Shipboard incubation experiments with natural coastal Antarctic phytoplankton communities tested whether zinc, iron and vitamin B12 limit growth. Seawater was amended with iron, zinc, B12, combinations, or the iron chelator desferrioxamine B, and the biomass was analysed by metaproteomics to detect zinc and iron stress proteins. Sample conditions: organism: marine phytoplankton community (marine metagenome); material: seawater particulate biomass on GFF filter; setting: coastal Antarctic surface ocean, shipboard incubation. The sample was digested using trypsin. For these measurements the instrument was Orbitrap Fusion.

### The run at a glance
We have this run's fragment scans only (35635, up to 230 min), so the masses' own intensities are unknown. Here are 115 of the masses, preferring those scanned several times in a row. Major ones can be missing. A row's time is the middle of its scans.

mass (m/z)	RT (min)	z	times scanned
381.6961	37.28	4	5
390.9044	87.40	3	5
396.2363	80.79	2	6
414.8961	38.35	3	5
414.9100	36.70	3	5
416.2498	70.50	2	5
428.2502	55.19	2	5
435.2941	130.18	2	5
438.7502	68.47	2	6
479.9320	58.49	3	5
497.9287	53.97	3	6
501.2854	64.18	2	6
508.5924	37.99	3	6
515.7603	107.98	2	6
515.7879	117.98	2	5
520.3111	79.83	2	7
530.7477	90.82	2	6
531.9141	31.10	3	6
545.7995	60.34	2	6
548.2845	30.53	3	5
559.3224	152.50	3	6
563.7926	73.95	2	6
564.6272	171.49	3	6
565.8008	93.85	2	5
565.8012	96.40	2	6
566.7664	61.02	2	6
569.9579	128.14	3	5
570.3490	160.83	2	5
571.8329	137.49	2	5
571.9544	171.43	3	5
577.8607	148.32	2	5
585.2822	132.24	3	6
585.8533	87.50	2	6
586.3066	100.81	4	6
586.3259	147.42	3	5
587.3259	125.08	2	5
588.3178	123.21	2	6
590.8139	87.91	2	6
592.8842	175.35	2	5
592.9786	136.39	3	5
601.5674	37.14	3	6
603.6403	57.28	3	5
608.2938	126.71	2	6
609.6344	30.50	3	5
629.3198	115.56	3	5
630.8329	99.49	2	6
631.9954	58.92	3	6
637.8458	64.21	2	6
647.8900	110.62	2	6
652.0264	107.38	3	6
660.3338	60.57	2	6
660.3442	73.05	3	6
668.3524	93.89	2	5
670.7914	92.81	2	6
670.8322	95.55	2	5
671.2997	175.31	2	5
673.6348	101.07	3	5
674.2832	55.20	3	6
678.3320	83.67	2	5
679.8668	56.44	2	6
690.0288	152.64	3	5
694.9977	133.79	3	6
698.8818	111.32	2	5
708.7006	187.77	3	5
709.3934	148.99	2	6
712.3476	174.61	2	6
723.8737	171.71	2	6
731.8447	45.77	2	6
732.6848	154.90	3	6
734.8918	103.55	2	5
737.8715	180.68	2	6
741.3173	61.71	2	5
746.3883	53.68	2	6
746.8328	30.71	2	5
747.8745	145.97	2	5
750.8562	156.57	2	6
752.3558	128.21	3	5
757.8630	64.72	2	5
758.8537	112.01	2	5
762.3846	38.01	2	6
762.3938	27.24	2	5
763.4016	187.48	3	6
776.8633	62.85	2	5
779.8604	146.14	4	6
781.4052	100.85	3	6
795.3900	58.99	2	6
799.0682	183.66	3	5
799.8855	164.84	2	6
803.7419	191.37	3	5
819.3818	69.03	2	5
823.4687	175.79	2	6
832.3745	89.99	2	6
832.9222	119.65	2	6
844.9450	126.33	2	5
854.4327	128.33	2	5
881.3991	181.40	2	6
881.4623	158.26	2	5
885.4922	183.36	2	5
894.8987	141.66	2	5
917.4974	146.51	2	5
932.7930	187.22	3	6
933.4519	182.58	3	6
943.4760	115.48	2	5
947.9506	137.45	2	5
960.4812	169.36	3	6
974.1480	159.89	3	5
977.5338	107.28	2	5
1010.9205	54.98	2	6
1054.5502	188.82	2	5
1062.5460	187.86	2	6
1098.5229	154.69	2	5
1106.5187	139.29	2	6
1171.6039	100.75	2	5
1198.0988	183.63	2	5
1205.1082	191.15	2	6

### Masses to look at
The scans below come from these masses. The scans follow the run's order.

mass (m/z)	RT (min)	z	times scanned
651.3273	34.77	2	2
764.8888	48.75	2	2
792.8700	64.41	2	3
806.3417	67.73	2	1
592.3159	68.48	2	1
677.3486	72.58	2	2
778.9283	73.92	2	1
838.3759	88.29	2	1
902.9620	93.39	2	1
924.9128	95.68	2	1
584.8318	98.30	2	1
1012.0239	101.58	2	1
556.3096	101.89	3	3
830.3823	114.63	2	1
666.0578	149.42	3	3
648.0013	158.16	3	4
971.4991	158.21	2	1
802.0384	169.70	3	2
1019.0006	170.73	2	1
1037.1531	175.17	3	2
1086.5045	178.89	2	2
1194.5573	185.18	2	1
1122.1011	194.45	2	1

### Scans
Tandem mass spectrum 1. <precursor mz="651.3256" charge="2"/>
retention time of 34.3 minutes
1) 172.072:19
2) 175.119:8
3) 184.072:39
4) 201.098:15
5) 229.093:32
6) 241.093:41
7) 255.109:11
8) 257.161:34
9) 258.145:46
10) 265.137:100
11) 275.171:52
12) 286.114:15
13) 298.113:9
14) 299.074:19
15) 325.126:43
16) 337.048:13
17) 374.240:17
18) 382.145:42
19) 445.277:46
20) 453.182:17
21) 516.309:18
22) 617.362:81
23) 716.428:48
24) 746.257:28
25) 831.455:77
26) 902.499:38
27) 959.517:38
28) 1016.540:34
Fragment matches:
275.171  y2
374.240  y3
445.277  y4
516.309  y5
617.362  y6
716.428  y7
831.455  y8
902.499  y9
959.517  y10
1016.540  y11
172.072  b3
229.093  b4
286.114  b5
257.161  y2-H2O
258.145  y2-NH3
325.126  b6-H2O
382.145  b7-H2O
453.182  b8-H2O
201.098  a4
Putative IDs: {"GGGGGGGADVTAAVQK": "99%"}

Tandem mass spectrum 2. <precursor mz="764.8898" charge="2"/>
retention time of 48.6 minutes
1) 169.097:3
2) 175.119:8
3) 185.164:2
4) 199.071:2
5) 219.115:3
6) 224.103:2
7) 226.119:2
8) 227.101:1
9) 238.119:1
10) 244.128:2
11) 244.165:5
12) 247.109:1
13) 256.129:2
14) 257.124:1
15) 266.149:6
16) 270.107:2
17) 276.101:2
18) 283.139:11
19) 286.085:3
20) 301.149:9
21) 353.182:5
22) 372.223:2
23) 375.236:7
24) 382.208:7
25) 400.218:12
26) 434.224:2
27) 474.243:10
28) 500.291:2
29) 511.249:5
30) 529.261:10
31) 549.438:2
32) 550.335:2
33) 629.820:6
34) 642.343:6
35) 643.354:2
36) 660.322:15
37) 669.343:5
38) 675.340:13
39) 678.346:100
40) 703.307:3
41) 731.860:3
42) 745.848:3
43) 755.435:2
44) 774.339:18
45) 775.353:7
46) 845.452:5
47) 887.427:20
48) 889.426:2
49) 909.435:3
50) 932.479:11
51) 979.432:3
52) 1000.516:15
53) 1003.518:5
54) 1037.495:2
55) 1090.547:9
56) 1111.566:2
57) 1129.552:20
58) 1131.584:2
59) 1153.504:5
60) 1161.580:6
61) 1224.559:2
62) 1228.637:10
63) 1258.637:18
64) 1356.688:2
Fragment matches:
175.119  y1
474.243  y4
703.307  y6
774.339  y7
887.427  y8
1000.516  y9
1129.552  y10
1228.637  y11
301.149  b3
400.218  b4
529.261  b5
642.343  b6
755.435  b7
283.139  b3-H2O
382.208  b4-H2O
511.249  b5-H2O
372.223  a4
Putative IDs: {"N(deam)GKVEIIANDQGNR": "98%"}

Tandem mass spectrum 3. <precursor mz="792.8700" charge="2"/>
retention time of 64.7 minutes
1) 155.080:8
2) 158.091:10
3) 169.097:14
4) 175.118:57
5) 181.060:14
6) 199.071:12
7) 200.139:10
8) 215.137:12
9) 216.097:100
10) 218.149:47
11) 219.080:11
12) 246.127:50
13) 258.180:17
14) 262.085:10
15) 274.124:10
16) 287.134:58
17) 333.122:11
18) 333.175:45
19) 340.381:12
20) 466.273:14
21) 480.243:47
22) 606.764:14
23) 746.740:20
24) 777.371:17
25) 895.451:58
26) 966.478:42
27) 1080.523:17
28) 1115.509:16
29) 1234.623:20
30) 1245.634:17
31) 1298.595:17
Fragment matches:
218.149  y2
333.175  y3
480.243  y4
895.451  y8
966.478  y9
1080.523  y10
1298.595  y12
216.097  b2
287.134  b3
200.139  y2-H2O
777.371  y7-NH3
199.071  b2-NH3
219.080  internal AM(ox)
262.085  internal M(ox)N
333.122  internal AM(ox)N
Putative IDs: {"SQAAM(ox)NATNTVFDAK": "99%"}

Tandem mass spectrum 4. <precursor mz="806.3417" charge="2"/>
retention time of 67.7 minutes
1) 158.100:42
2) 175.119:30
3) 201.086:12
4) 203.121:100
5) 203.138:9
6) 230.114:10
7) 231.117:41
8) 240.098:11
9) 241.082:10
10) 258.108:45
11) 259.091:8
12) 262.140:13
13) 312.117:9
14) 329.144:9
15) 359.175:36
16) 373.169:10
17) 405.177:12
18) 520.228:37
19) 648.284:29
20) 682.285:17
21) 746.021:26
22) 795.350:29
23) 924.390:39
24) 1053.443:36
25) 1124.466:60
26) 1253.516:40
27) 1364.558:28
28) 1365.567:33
Fragment matches:
262.140  y2
520.228  y4
648.284  y5
795.350  y6
924.390  y7
1053.443  y8
1124.466  y9
1253.516  y10
231.117  b2
359.175  b3
373.169  y3-H2O
1364.558  y11-NH3
682.285  y11-H2O^2+
203.121  a2
201.086  internal EA
230.114  internal QE-CO
240.098  internal QE-H2O
241.082  internal EE-H2O
258.108  internal QE
259.091  internal EE
329.144  internal QEA
405.177  internal EFQ
1365.567  y11-NH3 isotope
Putative IDs: {"MVQEAEEFQEEDK": "99%"}

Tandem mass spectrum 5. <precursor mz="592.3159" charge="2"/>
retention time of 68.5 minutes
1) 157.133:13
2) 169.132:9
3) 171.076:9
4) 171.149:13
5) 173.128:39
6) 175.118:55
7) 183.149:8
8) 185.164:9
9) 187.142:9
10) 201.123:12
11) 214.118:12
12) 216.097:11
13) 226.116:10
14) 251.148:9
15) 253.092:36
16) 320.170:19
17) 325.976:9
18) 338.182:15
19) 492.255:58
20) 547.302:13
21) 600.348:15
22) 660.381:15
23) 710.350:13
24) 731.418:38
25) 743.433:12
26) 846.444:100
Fragment matches:
175.118  y1
547.302  y4
660.381  y5
731.418  y6
846.444  y7
492.255  y8^2+
201.123  b2
338.182  b3
320.170  b3-H2O
173.128  a2
251.148  internal LH
253.092  internal HD
Putative IDs: {"SLHDALC(pam)VVR": "60%"}

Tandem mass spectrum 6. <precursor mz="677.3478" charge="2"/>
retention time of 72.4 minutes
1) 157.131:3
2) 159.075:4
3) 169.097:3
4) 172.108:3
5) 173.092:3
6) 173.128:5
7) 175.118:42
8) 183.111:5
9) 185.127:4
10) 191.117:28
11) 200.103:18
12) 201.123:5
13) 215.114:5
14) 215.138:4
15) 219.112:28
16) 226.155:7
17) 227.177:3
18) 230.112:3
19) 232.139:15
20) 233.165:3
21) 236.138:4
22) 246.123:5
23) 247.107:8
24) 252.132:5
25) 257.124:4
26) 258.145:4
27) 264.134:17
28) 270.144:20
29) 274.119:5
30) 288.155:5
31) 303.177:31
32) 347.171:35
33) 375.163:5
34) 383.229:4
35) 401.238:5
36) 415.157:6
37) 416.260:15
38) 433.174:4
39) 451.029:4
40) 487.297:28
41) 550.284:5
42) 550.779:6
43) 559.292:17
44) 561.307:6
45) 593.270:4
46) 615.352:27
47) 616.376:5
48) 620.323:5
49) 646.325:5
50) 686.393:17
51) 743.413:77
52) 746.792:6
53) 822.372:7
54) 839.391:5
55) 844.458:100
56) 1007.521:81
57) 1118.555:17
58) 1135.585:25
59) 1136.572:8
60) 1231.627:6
Fragment matches: no ion series assigned
Putative IDs: no confident match

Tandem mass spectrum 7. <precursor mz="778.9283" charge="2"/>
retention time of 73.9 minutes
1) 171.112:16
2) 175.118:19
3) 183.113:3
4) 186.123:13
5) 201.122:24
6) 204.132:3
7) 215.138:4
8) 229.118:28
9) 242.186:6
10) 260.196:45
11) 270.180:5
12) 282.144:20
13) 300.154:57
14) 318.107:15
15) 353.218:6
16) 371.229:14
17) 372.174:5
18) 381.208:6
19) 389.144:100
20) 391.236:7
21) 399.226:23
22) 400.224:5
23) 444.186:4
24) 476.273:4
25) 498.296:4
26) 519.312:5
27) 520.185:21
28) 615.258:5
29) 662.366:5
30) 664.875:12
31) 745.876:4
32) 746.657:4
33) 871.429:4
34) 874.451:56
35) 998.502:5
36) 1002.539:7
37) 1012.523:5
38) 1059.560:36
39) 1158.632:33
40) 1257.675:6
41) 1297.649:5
Fragment matches:
260.196  y2
476.273  y4
662.366  y6
874.451  y8
1002.539  y9
1059.560  y10
1158.632  y11
664.875  y13^2+
229.118  b2
300.154  b3
399.226  b4
498.296  b5
1297.649  b13
242.186  y2-H2O
282.144  b3-H2O
381.208  b4-H2O
201.122  a2
371.229  a4
171.112  internal VA
186.123  internal GK
270.180  internal VAV
615.258  internal PDVSTD
Putative IDs: {"EVAVVGKPDVSTDLK": "99%"}

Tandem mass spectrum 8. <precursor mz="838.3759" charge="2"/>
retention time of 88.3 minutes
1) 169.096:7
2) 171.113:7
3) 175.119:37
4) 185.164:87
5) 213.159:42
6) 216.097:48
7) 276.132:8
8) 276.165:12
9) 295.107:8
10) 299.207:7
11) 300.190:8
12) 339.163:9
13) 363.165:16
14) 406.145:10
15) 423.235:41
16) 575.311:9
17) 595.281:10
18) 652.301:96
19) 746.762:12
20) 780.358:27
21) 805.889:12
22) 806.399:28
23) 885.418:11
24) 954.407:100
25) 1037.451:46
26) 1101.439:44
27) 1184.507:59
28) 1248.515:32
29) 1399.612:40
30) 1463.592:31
Fragment matches:
175.119  y1
276.165  y2
423.235  y3
595.281  y5
652.301  y6
780.358  y7
954.407  y8
1101.439  y9
1248.515  y10
1463.592  y12
213.159  b2
300.190  b3
575.311  b5
1184.507  y10-CH4SO
185.164  a2
216.097  internal SQ
276.132  internal QF
295.107  internal FM(ox)
363.165  internal SQF
Putative IDs: {"VISQFM(ox)C(pam)QGGDFTR": "90%"}

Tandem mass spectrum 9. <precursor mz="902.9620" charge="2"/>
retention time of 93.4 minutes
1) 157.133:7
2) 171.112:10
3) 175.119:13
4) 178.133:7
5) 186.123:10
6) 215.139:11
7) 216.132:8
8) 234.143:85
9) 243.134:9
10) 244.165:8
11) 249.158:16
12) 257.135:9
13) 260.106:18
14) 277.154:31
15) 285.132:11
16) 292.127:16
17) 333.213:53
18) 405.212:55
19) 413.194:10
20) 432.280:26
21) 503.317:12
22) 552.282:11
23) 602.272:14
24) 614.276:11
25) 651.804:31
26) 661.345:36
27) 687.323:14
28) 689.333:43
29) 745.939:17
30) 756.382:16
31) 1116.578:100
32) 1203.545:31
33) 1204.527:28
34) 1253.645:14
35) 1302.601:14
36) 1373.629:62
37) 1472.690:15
Fragment matches:
234.143  y2
333.213  y3
432.280  y4
503.317  y5
1116.578  y11
1253.645  y12
277.154  b2
405.212  b3
552.282  b4
689.333  b5
1203.545  b10
602.272  b10^2+
1302.601  b11
651.804  b11^2+
1373.629  b12
687.323  b12^2+
1472.690  b13
216.132  y2-H2O
756.382  y14-NH3^2+
249.158  a2
661.345  a5
171.112  internal VA
285.132  internal FH
292.127  internal YQ
413.194  internal QFH
614.276  internal PDSTNV
Putative IDs: {"LYQFHPDSTNVAVVSK": "99%"}

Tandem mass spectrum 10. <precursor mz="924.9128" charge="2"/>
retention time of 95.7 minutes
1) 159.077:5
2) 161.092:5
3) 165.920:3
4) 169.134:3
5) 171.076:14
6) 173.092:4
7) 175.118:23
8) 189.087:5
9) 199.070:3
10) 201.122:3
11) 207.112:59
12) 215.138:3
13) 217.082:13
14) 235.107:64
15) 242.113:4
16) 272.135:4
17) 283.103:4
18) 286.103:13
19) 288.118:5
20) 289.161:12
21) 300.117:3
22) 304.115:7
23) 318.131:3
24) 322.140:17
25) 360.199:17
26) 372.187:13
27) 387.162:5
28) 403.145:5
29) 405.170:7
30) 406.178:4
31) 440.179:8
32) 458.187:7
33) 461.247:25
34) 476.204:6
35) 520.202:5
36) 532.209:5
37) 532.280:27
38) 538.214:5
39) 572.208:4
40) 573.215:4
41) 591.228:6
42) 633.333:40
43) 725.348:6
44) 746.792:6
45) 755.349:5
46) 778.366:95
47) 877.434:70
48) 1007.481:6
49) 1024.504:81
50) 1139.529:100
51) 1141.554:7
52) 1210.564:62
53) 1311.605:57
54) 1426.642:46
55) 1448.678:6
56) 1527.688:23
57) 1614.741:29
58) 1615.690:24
Fragment matches:
175.118  y1
289.161  y2
778.366  y7
877.434  y8
1024.504  y9
1139.529  y10
1210.564  y11
1311.605  y12
1426.642  y13
1527.688  y14
235.107  b2
322.140  b3
538.214  b5
272.135  y2-NH3
1007.481  y9-NH3
755.349  y14-H2O^2+
520.202  b5-H2O
207.112  a2
159.077  internal AS
161.092  internal ST-CO
171.076  internal ST-H2O
173.092  internal TA
189.087  internal ST
199.070  internal TD-H2O
217.082  internal TD
286.103  internal STD-H2O
288.118  internal DTA
300.117  internal TDT-H2O
304.115  internal STD
318.131  internal TDT
403.145  internal DTAD
Putative IDs: {"YASTDTADFVETATSNR": "99%"}

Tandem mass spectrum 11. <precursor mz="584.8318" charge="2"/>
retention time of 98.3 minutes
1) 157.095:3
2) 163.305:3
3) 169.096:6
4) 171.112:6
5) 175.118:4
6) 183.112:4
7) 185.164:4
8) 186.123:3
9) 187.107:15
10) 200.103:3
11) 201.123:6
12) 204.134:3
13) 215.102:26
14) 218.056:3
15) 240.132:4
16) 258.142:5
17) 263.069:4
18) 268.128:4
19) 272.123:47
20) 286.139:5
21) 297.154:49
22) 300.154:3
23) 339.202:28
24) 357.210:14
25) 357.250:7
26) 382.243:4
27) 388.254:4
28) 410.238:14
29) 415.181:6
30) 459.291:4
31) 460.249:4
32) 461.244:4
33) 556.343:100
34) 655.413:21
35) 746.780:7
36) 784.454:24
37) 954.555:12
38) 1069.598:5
Fragment matches:
388.254  y3
459.291  y4
556.343  y5
655.413  y6
784.454  y7
954.555  y9
215.102  b2
272.123  b3
187.107  a2
169.096  internal PA
171.112  internal GL
200.103  internal AQ
286.139  internal DGL
297.154  internal PAQ
300.154  internal GLE
410.238  internal PAQI
415.181  internal DGLE
Putative IDs: {"VDGLEVPAQIK": "99%"}

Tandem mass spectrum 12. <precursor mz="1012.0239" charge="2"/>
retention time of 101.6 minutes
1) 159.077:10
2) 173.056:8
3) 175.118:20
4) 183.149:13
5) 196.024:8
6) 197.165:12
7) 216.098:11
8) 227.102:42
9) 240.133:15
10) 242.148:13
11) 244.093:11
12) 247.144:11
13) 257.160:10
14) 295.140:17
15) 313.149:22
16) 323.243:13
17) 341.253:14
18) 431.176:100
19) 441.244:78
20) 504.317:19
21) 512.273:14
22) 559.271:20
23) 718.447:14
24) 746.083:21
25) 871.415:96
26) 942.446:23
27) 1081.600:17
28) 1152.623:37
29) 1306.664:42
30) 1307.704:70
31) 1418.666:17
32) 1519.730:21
Fragment matches:
431.176  y4
559.271  y5
871.415  y8
942.446  y9
1418.666  y13
1519.730  y14
341.253  b3
504.317  b4
718.447  b6
1081.600  b9
1152.623  b10
323.243  b3-H2O
216.098  internal SQ
227.102  internal PE
257.160  internal QK
295.140  internal PSQ-H2O
313.149  internal PSQ
441.244  internal PSQK
Putative IDs: {"KLVYTIEAYAPSQKPEGE": "90%"}

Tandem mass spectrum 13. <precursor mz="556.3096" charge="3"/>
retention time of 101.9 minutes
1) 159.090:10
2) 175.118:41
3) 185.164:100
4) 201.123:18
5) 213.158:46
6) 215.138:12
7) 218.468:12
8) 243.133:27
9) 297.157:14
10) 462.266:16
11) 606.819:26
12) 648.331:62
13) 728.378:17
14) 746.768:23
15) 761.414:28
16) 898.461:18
Fragment matches:
175.118  y1
462.266  y4
648.331  y6
761.414  y7
606.819  y11^2+
213.158  b2
185.164  a2
201.123  internal TV
215.138  internal LE-CO
243.133  internal LE
Putative IDs: {"LVLEVSQHLGESTVR": "99%"}

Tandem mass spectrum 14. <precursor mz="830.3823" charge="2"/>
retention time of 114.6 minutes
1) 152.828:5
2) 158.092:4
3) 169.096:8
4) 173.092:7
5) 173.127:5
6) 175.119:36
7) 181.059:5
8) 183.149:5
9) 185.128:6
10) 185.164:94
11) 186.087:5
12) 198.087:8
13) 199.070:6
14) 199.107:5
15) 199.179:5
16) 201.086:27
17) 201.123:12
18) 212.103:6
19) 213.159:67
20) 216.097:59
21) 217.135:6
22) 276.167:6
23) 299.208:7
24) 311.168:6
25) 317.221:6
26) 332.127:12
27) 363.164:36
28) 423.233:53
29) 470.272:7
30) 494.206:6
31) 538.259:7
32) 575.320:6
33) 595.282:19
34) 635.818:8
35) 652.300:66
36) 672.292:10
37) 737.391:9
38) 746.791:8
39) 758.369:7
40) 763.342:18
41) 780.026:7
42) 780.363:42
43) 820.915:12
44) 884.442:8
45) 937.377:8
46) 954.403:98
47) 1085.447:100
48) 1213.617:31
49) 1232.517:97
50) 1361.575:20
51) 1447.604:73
Compared with scan 8, this peptide measures about 15.99 Da lighter. Shared peaks include that scan's b5, y1, y2, y3, y5, y6, y7 and y8. Shifted by that mass: scan 8's y9 to 1085.447, y10 to 1232.517, y12 to 1447.604.
Fragment matches:
175.119  y1
276.167  y2
423.233  y3
538.259  y4
595.282  y5
652.300  y6
780.363  y7
954.403  y8
1085.447  y9
1232.517  y10
1447.604  y12
213.159  b2
575.320  b5
158.092  y1-NH3
763.342  y7-NH3
937.377  y8-NH3
185.164  a2
173.127  internal IS-CO
186.087  internal QG
198.087  internal SQ-H2O
201.123  internal IS
216.097  internal SQ
363.164  internal SQF
494.206  internal SQFM
Putative IDs: {"VISQFMC(pam)QGGDFTR": "90%"}

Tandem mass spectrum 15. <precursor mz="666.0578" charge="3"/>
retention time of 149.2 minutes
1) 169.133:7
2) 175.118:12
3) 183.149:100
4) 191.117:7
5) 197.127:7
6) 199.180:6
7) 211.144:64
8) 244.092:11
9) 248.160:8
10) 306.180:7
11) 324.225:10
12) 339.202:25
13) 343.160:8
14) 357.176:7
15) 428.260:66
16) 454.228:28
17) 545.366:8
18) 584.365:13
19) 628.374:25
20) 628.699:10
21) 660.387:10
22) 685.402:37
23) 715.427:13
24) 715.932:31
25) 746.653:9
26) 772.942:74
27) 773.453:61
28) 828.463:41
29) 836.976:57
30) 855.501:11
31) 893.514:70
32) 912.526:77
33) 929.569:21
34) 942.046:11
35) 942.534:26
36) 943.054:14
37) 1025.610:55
Fragment matches:
175.118  y1
428.260  y4
628.374  y6
685.402  y7
855.501  y9
912.526  y10
1025.610  y11
715.427  y14^2+
772.942  y15^2+
836.976  y16^2+
893.514  y17^2+
942.046  y18^2+
211.144  b2
324.225  b3
306.180  y6-NH3^2+
828.463  y16-NH3^2+
183.149  a2
660.387  parent-NH3^3+
169.133  internal VP-CO
197.127  internal VP
244.092  internal QD
339.202  internal PLQ
357.176  internal LQD
454.228  internal PLQD
Putative IDs: {"LPLQDIYKIGGIGTVPVGR": "99%"}

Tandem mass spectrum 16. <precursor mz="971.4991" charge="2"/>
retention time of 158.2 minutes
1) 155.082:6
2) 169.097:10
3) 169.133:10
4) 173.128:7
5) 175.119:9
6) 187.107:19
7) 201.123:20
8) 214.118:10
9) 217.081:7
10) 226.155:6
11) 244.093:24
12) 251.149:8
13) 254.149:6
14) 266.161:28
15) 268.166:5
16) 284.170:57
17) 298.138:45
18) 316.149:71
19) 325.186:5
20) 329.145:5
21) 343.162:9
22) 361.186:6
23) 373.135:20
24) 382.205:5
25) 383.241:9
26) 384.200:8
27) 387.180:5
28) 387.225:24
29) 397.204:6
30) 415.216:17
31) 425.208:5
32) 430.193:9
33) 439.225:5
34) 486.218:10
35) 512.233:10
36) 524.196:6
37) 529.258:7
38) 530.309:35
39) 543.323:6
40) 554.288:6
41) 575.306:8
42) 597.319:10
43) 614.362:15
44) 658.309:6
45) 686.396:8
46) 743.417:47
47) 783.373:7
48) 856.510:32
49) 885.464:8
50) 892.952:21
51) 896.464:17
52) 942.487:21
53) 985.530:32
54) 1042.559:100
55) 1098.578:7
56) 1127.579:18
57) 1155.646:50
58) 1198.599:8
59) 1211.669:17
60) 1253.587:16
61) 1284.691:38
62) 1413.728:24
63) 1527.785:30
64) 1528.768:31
Fragment matches:
284.170  y2
383.241  y3
530.309  y4
686.396  y6
743.417  y7
856.510  y8
985.530  y9
1042.559  y10
1155.646  y11
1284.691  y12
1413.728  y13
1527.785  y14
201.123  b2
316.149  b3
415.216  b4
529.258  b5
658.309  b6
266.161  y2-H2O
298.138  b3-H2O
397.204  b4-H2O
512.233  b5-NH3
173.128  a2
387.225  a4
214.118  internal VN
217.081  internal TD
244.093  internal NE
329.145  internal DVN
343.162  internal VNE
361.186  internal GGVF
373.135  internal NEE
384.200  internal FVH
430.193  internal TDVN
486.218  internal NEEL
Putative IDs: {"VTDVNEELGEIGGVFVHK": "99%"}

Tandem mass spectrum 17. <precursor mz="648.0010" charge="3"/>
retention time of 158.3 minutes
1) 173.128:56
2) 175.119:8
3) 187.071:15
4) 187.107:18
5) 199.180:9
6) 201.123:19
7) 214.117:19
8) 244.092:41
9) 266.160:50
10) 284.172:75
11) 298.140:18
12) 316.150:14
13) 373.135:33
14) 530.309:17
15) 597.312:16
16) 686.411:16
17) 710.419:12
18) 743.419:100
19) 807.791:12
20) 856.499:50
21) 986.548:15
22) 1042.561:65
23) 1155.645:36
Same neutral mass as scan 16, at another charge and at about the same time. Shared peaks include that scan's b3, y2, y4, y6, y7, y8, y10 and y11.
Fragment matches:
284.172  y2
530.309  y4
686.411  y6
743.419  y7
856.499  y8
1042.561  y10
1155.645  y11
201.123  b2
316.150  b3
266.160  y2-H2O
298.140  b3-H2O
173.128  a2
187.071  internal GE
214.117  internal VN
244.092  internal NE
373.135  internal NEE
Putative IDs: {"VTDVNEELGEIGGVFVHK": "99%"}

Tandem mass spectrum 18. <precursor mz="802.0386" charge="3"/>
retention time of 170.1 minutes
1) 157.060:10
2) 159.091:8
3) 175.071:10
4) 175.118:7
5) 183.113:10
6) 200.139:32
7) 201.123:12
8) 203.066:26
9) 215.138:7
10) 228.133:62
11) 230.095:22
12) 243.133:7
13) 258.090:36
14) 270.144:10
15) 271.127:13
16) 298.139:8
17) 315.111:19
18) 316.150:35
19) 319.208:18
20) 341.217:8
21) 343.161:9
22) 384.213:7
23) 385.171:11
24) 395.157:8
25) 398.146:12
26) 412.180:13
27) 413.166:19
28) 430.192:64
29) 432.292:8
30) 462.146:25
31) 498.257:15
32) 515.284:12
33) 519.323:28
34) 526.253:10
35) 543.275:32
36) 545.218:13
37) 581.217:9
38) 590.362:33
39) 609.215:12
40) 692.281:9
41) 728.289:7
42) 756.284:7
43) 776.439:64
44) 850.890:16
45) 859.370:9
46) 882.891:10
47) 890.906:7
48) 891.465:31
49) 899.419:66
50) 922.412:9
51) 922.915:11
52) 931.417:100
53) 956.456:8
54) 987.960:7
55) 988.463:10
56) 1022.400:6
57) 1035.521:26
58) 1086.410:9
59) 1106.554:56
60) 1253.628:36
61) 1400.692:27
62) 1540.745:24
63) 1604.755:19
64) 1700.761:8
Fragment matches:
1035.521  y8
1106.554  y9
1253.628  y10
1400.692  y11
1604.755  y13
882.891  y14^2+
931.417  y15^2+
987.960  y16^2+
203.066  b2
316.150  b3
430.192  b4
543.275  b5
200.139  y3-NH3^2+
1540.745  y13-CH4SO
850.890  y14-CH4SO^2+
899.419  y15-CH4SO^2+
922.412  y15-H2O^2+
922.915  y15-NH3^2+
298.139  b3-H2O
412.180  b4-H2O
413.166  b4-NH3
526.253  b5-NH3
175.071  a2
515.284  a5
183.113  internal SL-H2O
201.123  internal SL
228.133  internal IN
230.095  internal PC(cam)-CO
258.090  internal PC(cam)
315.111  internal PC(cam)G
341.217  internal INL
343.161  internal DIN
462.146  internal PC(cam)GM(ox)
609.215  internal PC(cam)GM(ox)F
756.284  internal PC(cam)GM(ox)FF
159.091  imm W
988.463  y16^2+ isotope
Putative IDs: {"SDINLPC(cam)GM(ox)FFAQDW(diox)ASLRK": "80%"}

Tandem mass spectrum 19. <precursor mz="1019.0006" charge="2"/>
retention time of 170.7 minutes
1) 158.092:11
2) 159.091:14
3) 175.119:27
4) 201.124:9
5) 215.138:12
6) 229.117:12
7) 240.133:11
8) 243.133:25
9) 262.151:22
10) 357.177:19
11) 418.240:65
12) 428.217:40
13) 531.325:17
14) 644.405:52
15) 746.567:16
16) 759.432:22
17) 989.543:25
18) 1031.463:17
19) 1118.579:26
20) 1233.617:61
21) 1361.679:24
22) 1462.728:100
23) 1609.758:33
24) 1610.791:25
Fragment matches: no ion series assigned
Putative IDs: none found

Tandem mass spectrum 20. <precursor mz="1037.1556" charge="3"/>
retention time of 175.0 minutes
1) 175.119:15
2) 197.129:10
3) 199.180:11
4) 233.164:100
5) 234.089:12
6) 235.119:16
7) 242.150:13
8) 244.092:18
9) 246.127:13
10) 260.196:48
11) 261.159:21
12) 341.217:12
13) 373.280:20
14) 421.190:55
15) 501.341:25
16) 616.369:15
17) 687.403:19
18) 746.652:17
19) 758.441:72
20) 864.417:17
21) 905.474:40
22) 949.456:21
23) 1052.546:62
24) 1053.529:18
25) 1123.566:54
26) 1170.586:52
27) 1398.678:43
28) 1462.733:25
Fragment matches:
260.196  y2
373.280  y3
501.341  y4
616.369  y5
687.403  y6
758.441  y7
905.474  y8
1052.546  y9
261.159  b2
421.190  b3
233.164  a2
235.119  internal PH
242.150  internal QI
244.092  internal DQ
Putative IDs: {"FIC(cam)IPHLGASTAEAEDNC(cam)AFM(ox)AADQIIK": "90%"}

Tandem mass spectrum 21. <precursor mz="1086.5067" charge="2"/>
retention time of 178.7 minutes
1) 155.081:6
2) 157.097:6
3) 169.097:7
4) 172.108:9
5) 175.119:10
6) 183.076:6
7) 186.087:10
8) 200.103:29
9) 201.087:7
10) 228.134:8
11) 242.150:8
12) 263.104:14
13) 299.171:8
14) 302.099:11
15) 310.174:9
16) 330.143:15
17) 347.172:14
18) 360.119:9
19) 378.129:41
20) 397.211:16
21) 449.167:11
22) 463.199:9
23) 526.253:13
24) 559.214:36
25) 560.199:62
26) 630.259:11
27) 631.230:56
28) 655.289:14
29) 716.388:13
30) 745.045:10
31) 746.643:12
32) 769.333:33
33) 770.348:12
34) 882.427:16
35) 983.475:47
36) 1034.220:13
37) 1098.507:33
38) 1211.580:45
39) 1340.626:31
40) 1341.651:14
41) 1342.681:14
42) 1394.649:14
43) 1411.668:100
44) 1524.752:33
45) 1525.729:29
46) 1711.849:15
Fragment matches:
310.174  y2
397.211  y3
526.253  y4
655.289  y5
769.333  y6
882.427  y7
983.475  y8
1098.507  y9
1211.580  y10
1340.626  y11
1411.668  y12
1524.752  y13
200.103  b2
347.172  b3
1394.649  y12-NH3
183.076  b2-NH3
330.143  b3-NH3
559.214  b5-H2O
560.199  b5-NH3
630.259  b6-H2O
631.230  b6-NH3
172.108  a2
201.087  internal AE
228.134  internal LN
263.104  internal FD
302.099  internal DDA
378.129  internal FDD
449.167  internal AFDD
Putative IDs: {"QAFDDAIAELDTLNEESYK": "99%"}

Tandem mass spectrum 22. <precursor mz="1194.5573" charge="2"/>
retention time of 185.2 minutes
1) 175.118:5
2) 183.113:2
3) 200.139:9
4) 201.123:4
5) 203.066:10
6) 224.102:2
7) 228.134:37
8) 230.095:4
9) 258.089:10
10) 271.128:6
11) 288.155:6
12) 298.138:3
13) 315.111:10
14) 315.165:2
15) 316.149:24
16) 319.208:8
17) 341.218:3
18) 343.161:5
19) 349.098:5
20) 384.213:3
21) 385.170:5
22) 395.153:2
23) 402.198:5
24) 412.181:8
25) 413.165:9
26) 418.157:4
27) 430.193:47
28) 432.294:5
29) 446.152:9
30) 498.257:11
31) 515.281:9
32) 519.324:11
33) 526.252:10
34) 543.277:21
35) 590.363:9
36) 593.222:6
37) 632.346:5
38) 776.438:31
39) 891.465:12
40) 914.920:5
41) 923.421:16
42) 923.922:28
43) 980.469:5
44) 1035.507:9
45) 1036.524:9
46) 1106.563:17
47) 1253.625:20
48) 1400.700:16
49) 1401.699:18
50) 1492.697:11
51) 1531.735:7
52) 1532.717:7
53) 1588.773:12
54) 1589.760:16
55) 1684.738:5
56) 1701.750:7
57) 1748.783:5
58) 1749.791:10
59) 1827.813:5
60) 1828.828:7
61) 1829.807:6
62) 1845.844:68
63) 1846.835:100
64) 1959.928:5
Fragment matches:
1035.507  y8
1106.563  y9
1253.625  y10
1400.700  y11
1531.735  y12
1588.773  y13
1748.783  y14
1845.844  y15
923.421  y15^2+
203.066  b2
316.149  b3
430.193  b4
543.277  b5
1827.813  y15-H2O
1828.828  y15-NH3
914.920  y15-NH3^2+
298.138  b3-H2O
412.181  b4-H2O
413.165  b4-NH3
526.252  b5-NH3
288.155  a3
402.198  a4
515.281  a5
183.113  internal SL-H2O
200.139  internal IN-CO
201.123  internal SL
228.134  internal IN
230.095  internal PC(cam)-CO
258.089  internal PC(cam)
315.111  internal PC(cam)G
341.218  internal INL
343.161  internal DIN
349.098  internal C(cam)GM
446.152  internal PC(cam)GM
593.222  internal PC(cam)GMF
923.922  y15^2+ isotope
1401.699  y11 isotope
1846.835  y15 isotope
Putative IDs: {"SDINLPC(cam)GMFFAQDW(diox)ASLRK": "65%"}

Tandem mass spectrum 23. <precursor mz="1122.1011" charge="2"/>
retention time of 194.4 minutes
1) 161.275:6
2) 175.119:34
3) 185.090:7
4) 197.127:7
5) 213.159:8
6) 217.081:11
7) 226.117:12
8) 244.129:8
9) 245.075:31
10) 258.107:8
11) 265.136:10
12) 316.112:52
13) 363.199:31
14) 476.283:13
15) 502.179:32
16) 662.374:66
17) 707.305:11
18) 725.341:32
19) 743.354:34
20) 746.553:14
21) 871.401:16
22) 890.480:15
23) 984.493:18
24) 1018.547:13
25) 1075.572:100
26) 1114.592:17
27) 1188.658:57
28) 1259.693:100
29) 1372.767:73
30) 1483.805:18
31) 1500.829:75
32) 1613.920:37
Fragment matches:
175.119  y1
363.199  y3
476.283  y4
662.374  y6
890.480  y8
1018.547  y9
1075.572  y10
1188.658  y11
1259.693  y12
1372.767  y13
1500.829  y14
1613.920  y15
245.075  b2
316.112  b3
502.179  b5
743.354  b7
871.401  b8
984.493  b9
1483.805  y14-NH3
725.341  b7-H2O
217.081  a2
213.159  internal VI
244.129  internal DK
258.107  internal AAD
Putative IDs: {"DEAADKLQLALGQLDSVISTR": "99%"}

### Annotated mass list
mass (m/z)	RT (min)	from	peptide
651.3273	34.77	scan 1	GGGGGGGADVTAAVQK
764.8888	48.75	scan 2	N(deam)GKVEIIANDQGNR
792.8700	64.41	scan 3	SQAAM(ox)NATNTVFDAK
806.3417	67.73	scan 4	MVQEAEEFQEEDK
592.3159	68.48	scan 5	SLHDALC(pam)VVR (uncertain)
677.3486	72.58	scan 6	unassigned
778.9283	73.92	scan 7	EVAVVGKPDVSTDLK
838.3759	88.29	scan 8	VISQFM(ox)C(pam)QGGDFTR
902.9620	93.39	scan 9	LYQFHPDSTNVAVVSK
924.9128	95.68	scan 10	YASTDTADFVETATSNR
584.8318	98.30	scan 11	VDGLEVPAQIK
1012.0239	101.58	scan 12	KLVYTIEAYAPSQKPEGE
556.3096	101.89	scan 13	LVLEVSQHLGESTVR
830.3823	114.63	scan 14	VISQFMC(pam)QGGDFTR
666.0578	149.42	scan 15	LPLQDIYKIGGIGTVPVGR
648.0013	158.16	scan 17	VTDVNEELGEIGGVFVHK
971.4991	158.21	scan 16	VTDVNEELGEIGGVFVHK
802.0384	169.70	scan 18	SDINLPC(cam)GM(ox)FFAQDW(diox)ASLRK (uncertain)
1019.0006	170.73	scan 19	unassigned
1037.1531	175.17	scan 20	FIC(cam)IPHLGASTAEAEDNC(cam)AFM(ox)AADQIIK
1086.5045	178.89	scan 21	QAFDDAIAELDTLNEESYK
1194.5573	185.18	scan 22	SDINLPC(cam)GMFFAQDW(diox)ASLRK (uncertain)
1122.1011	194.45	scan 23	DEAADKLQLALGQLDSVISTR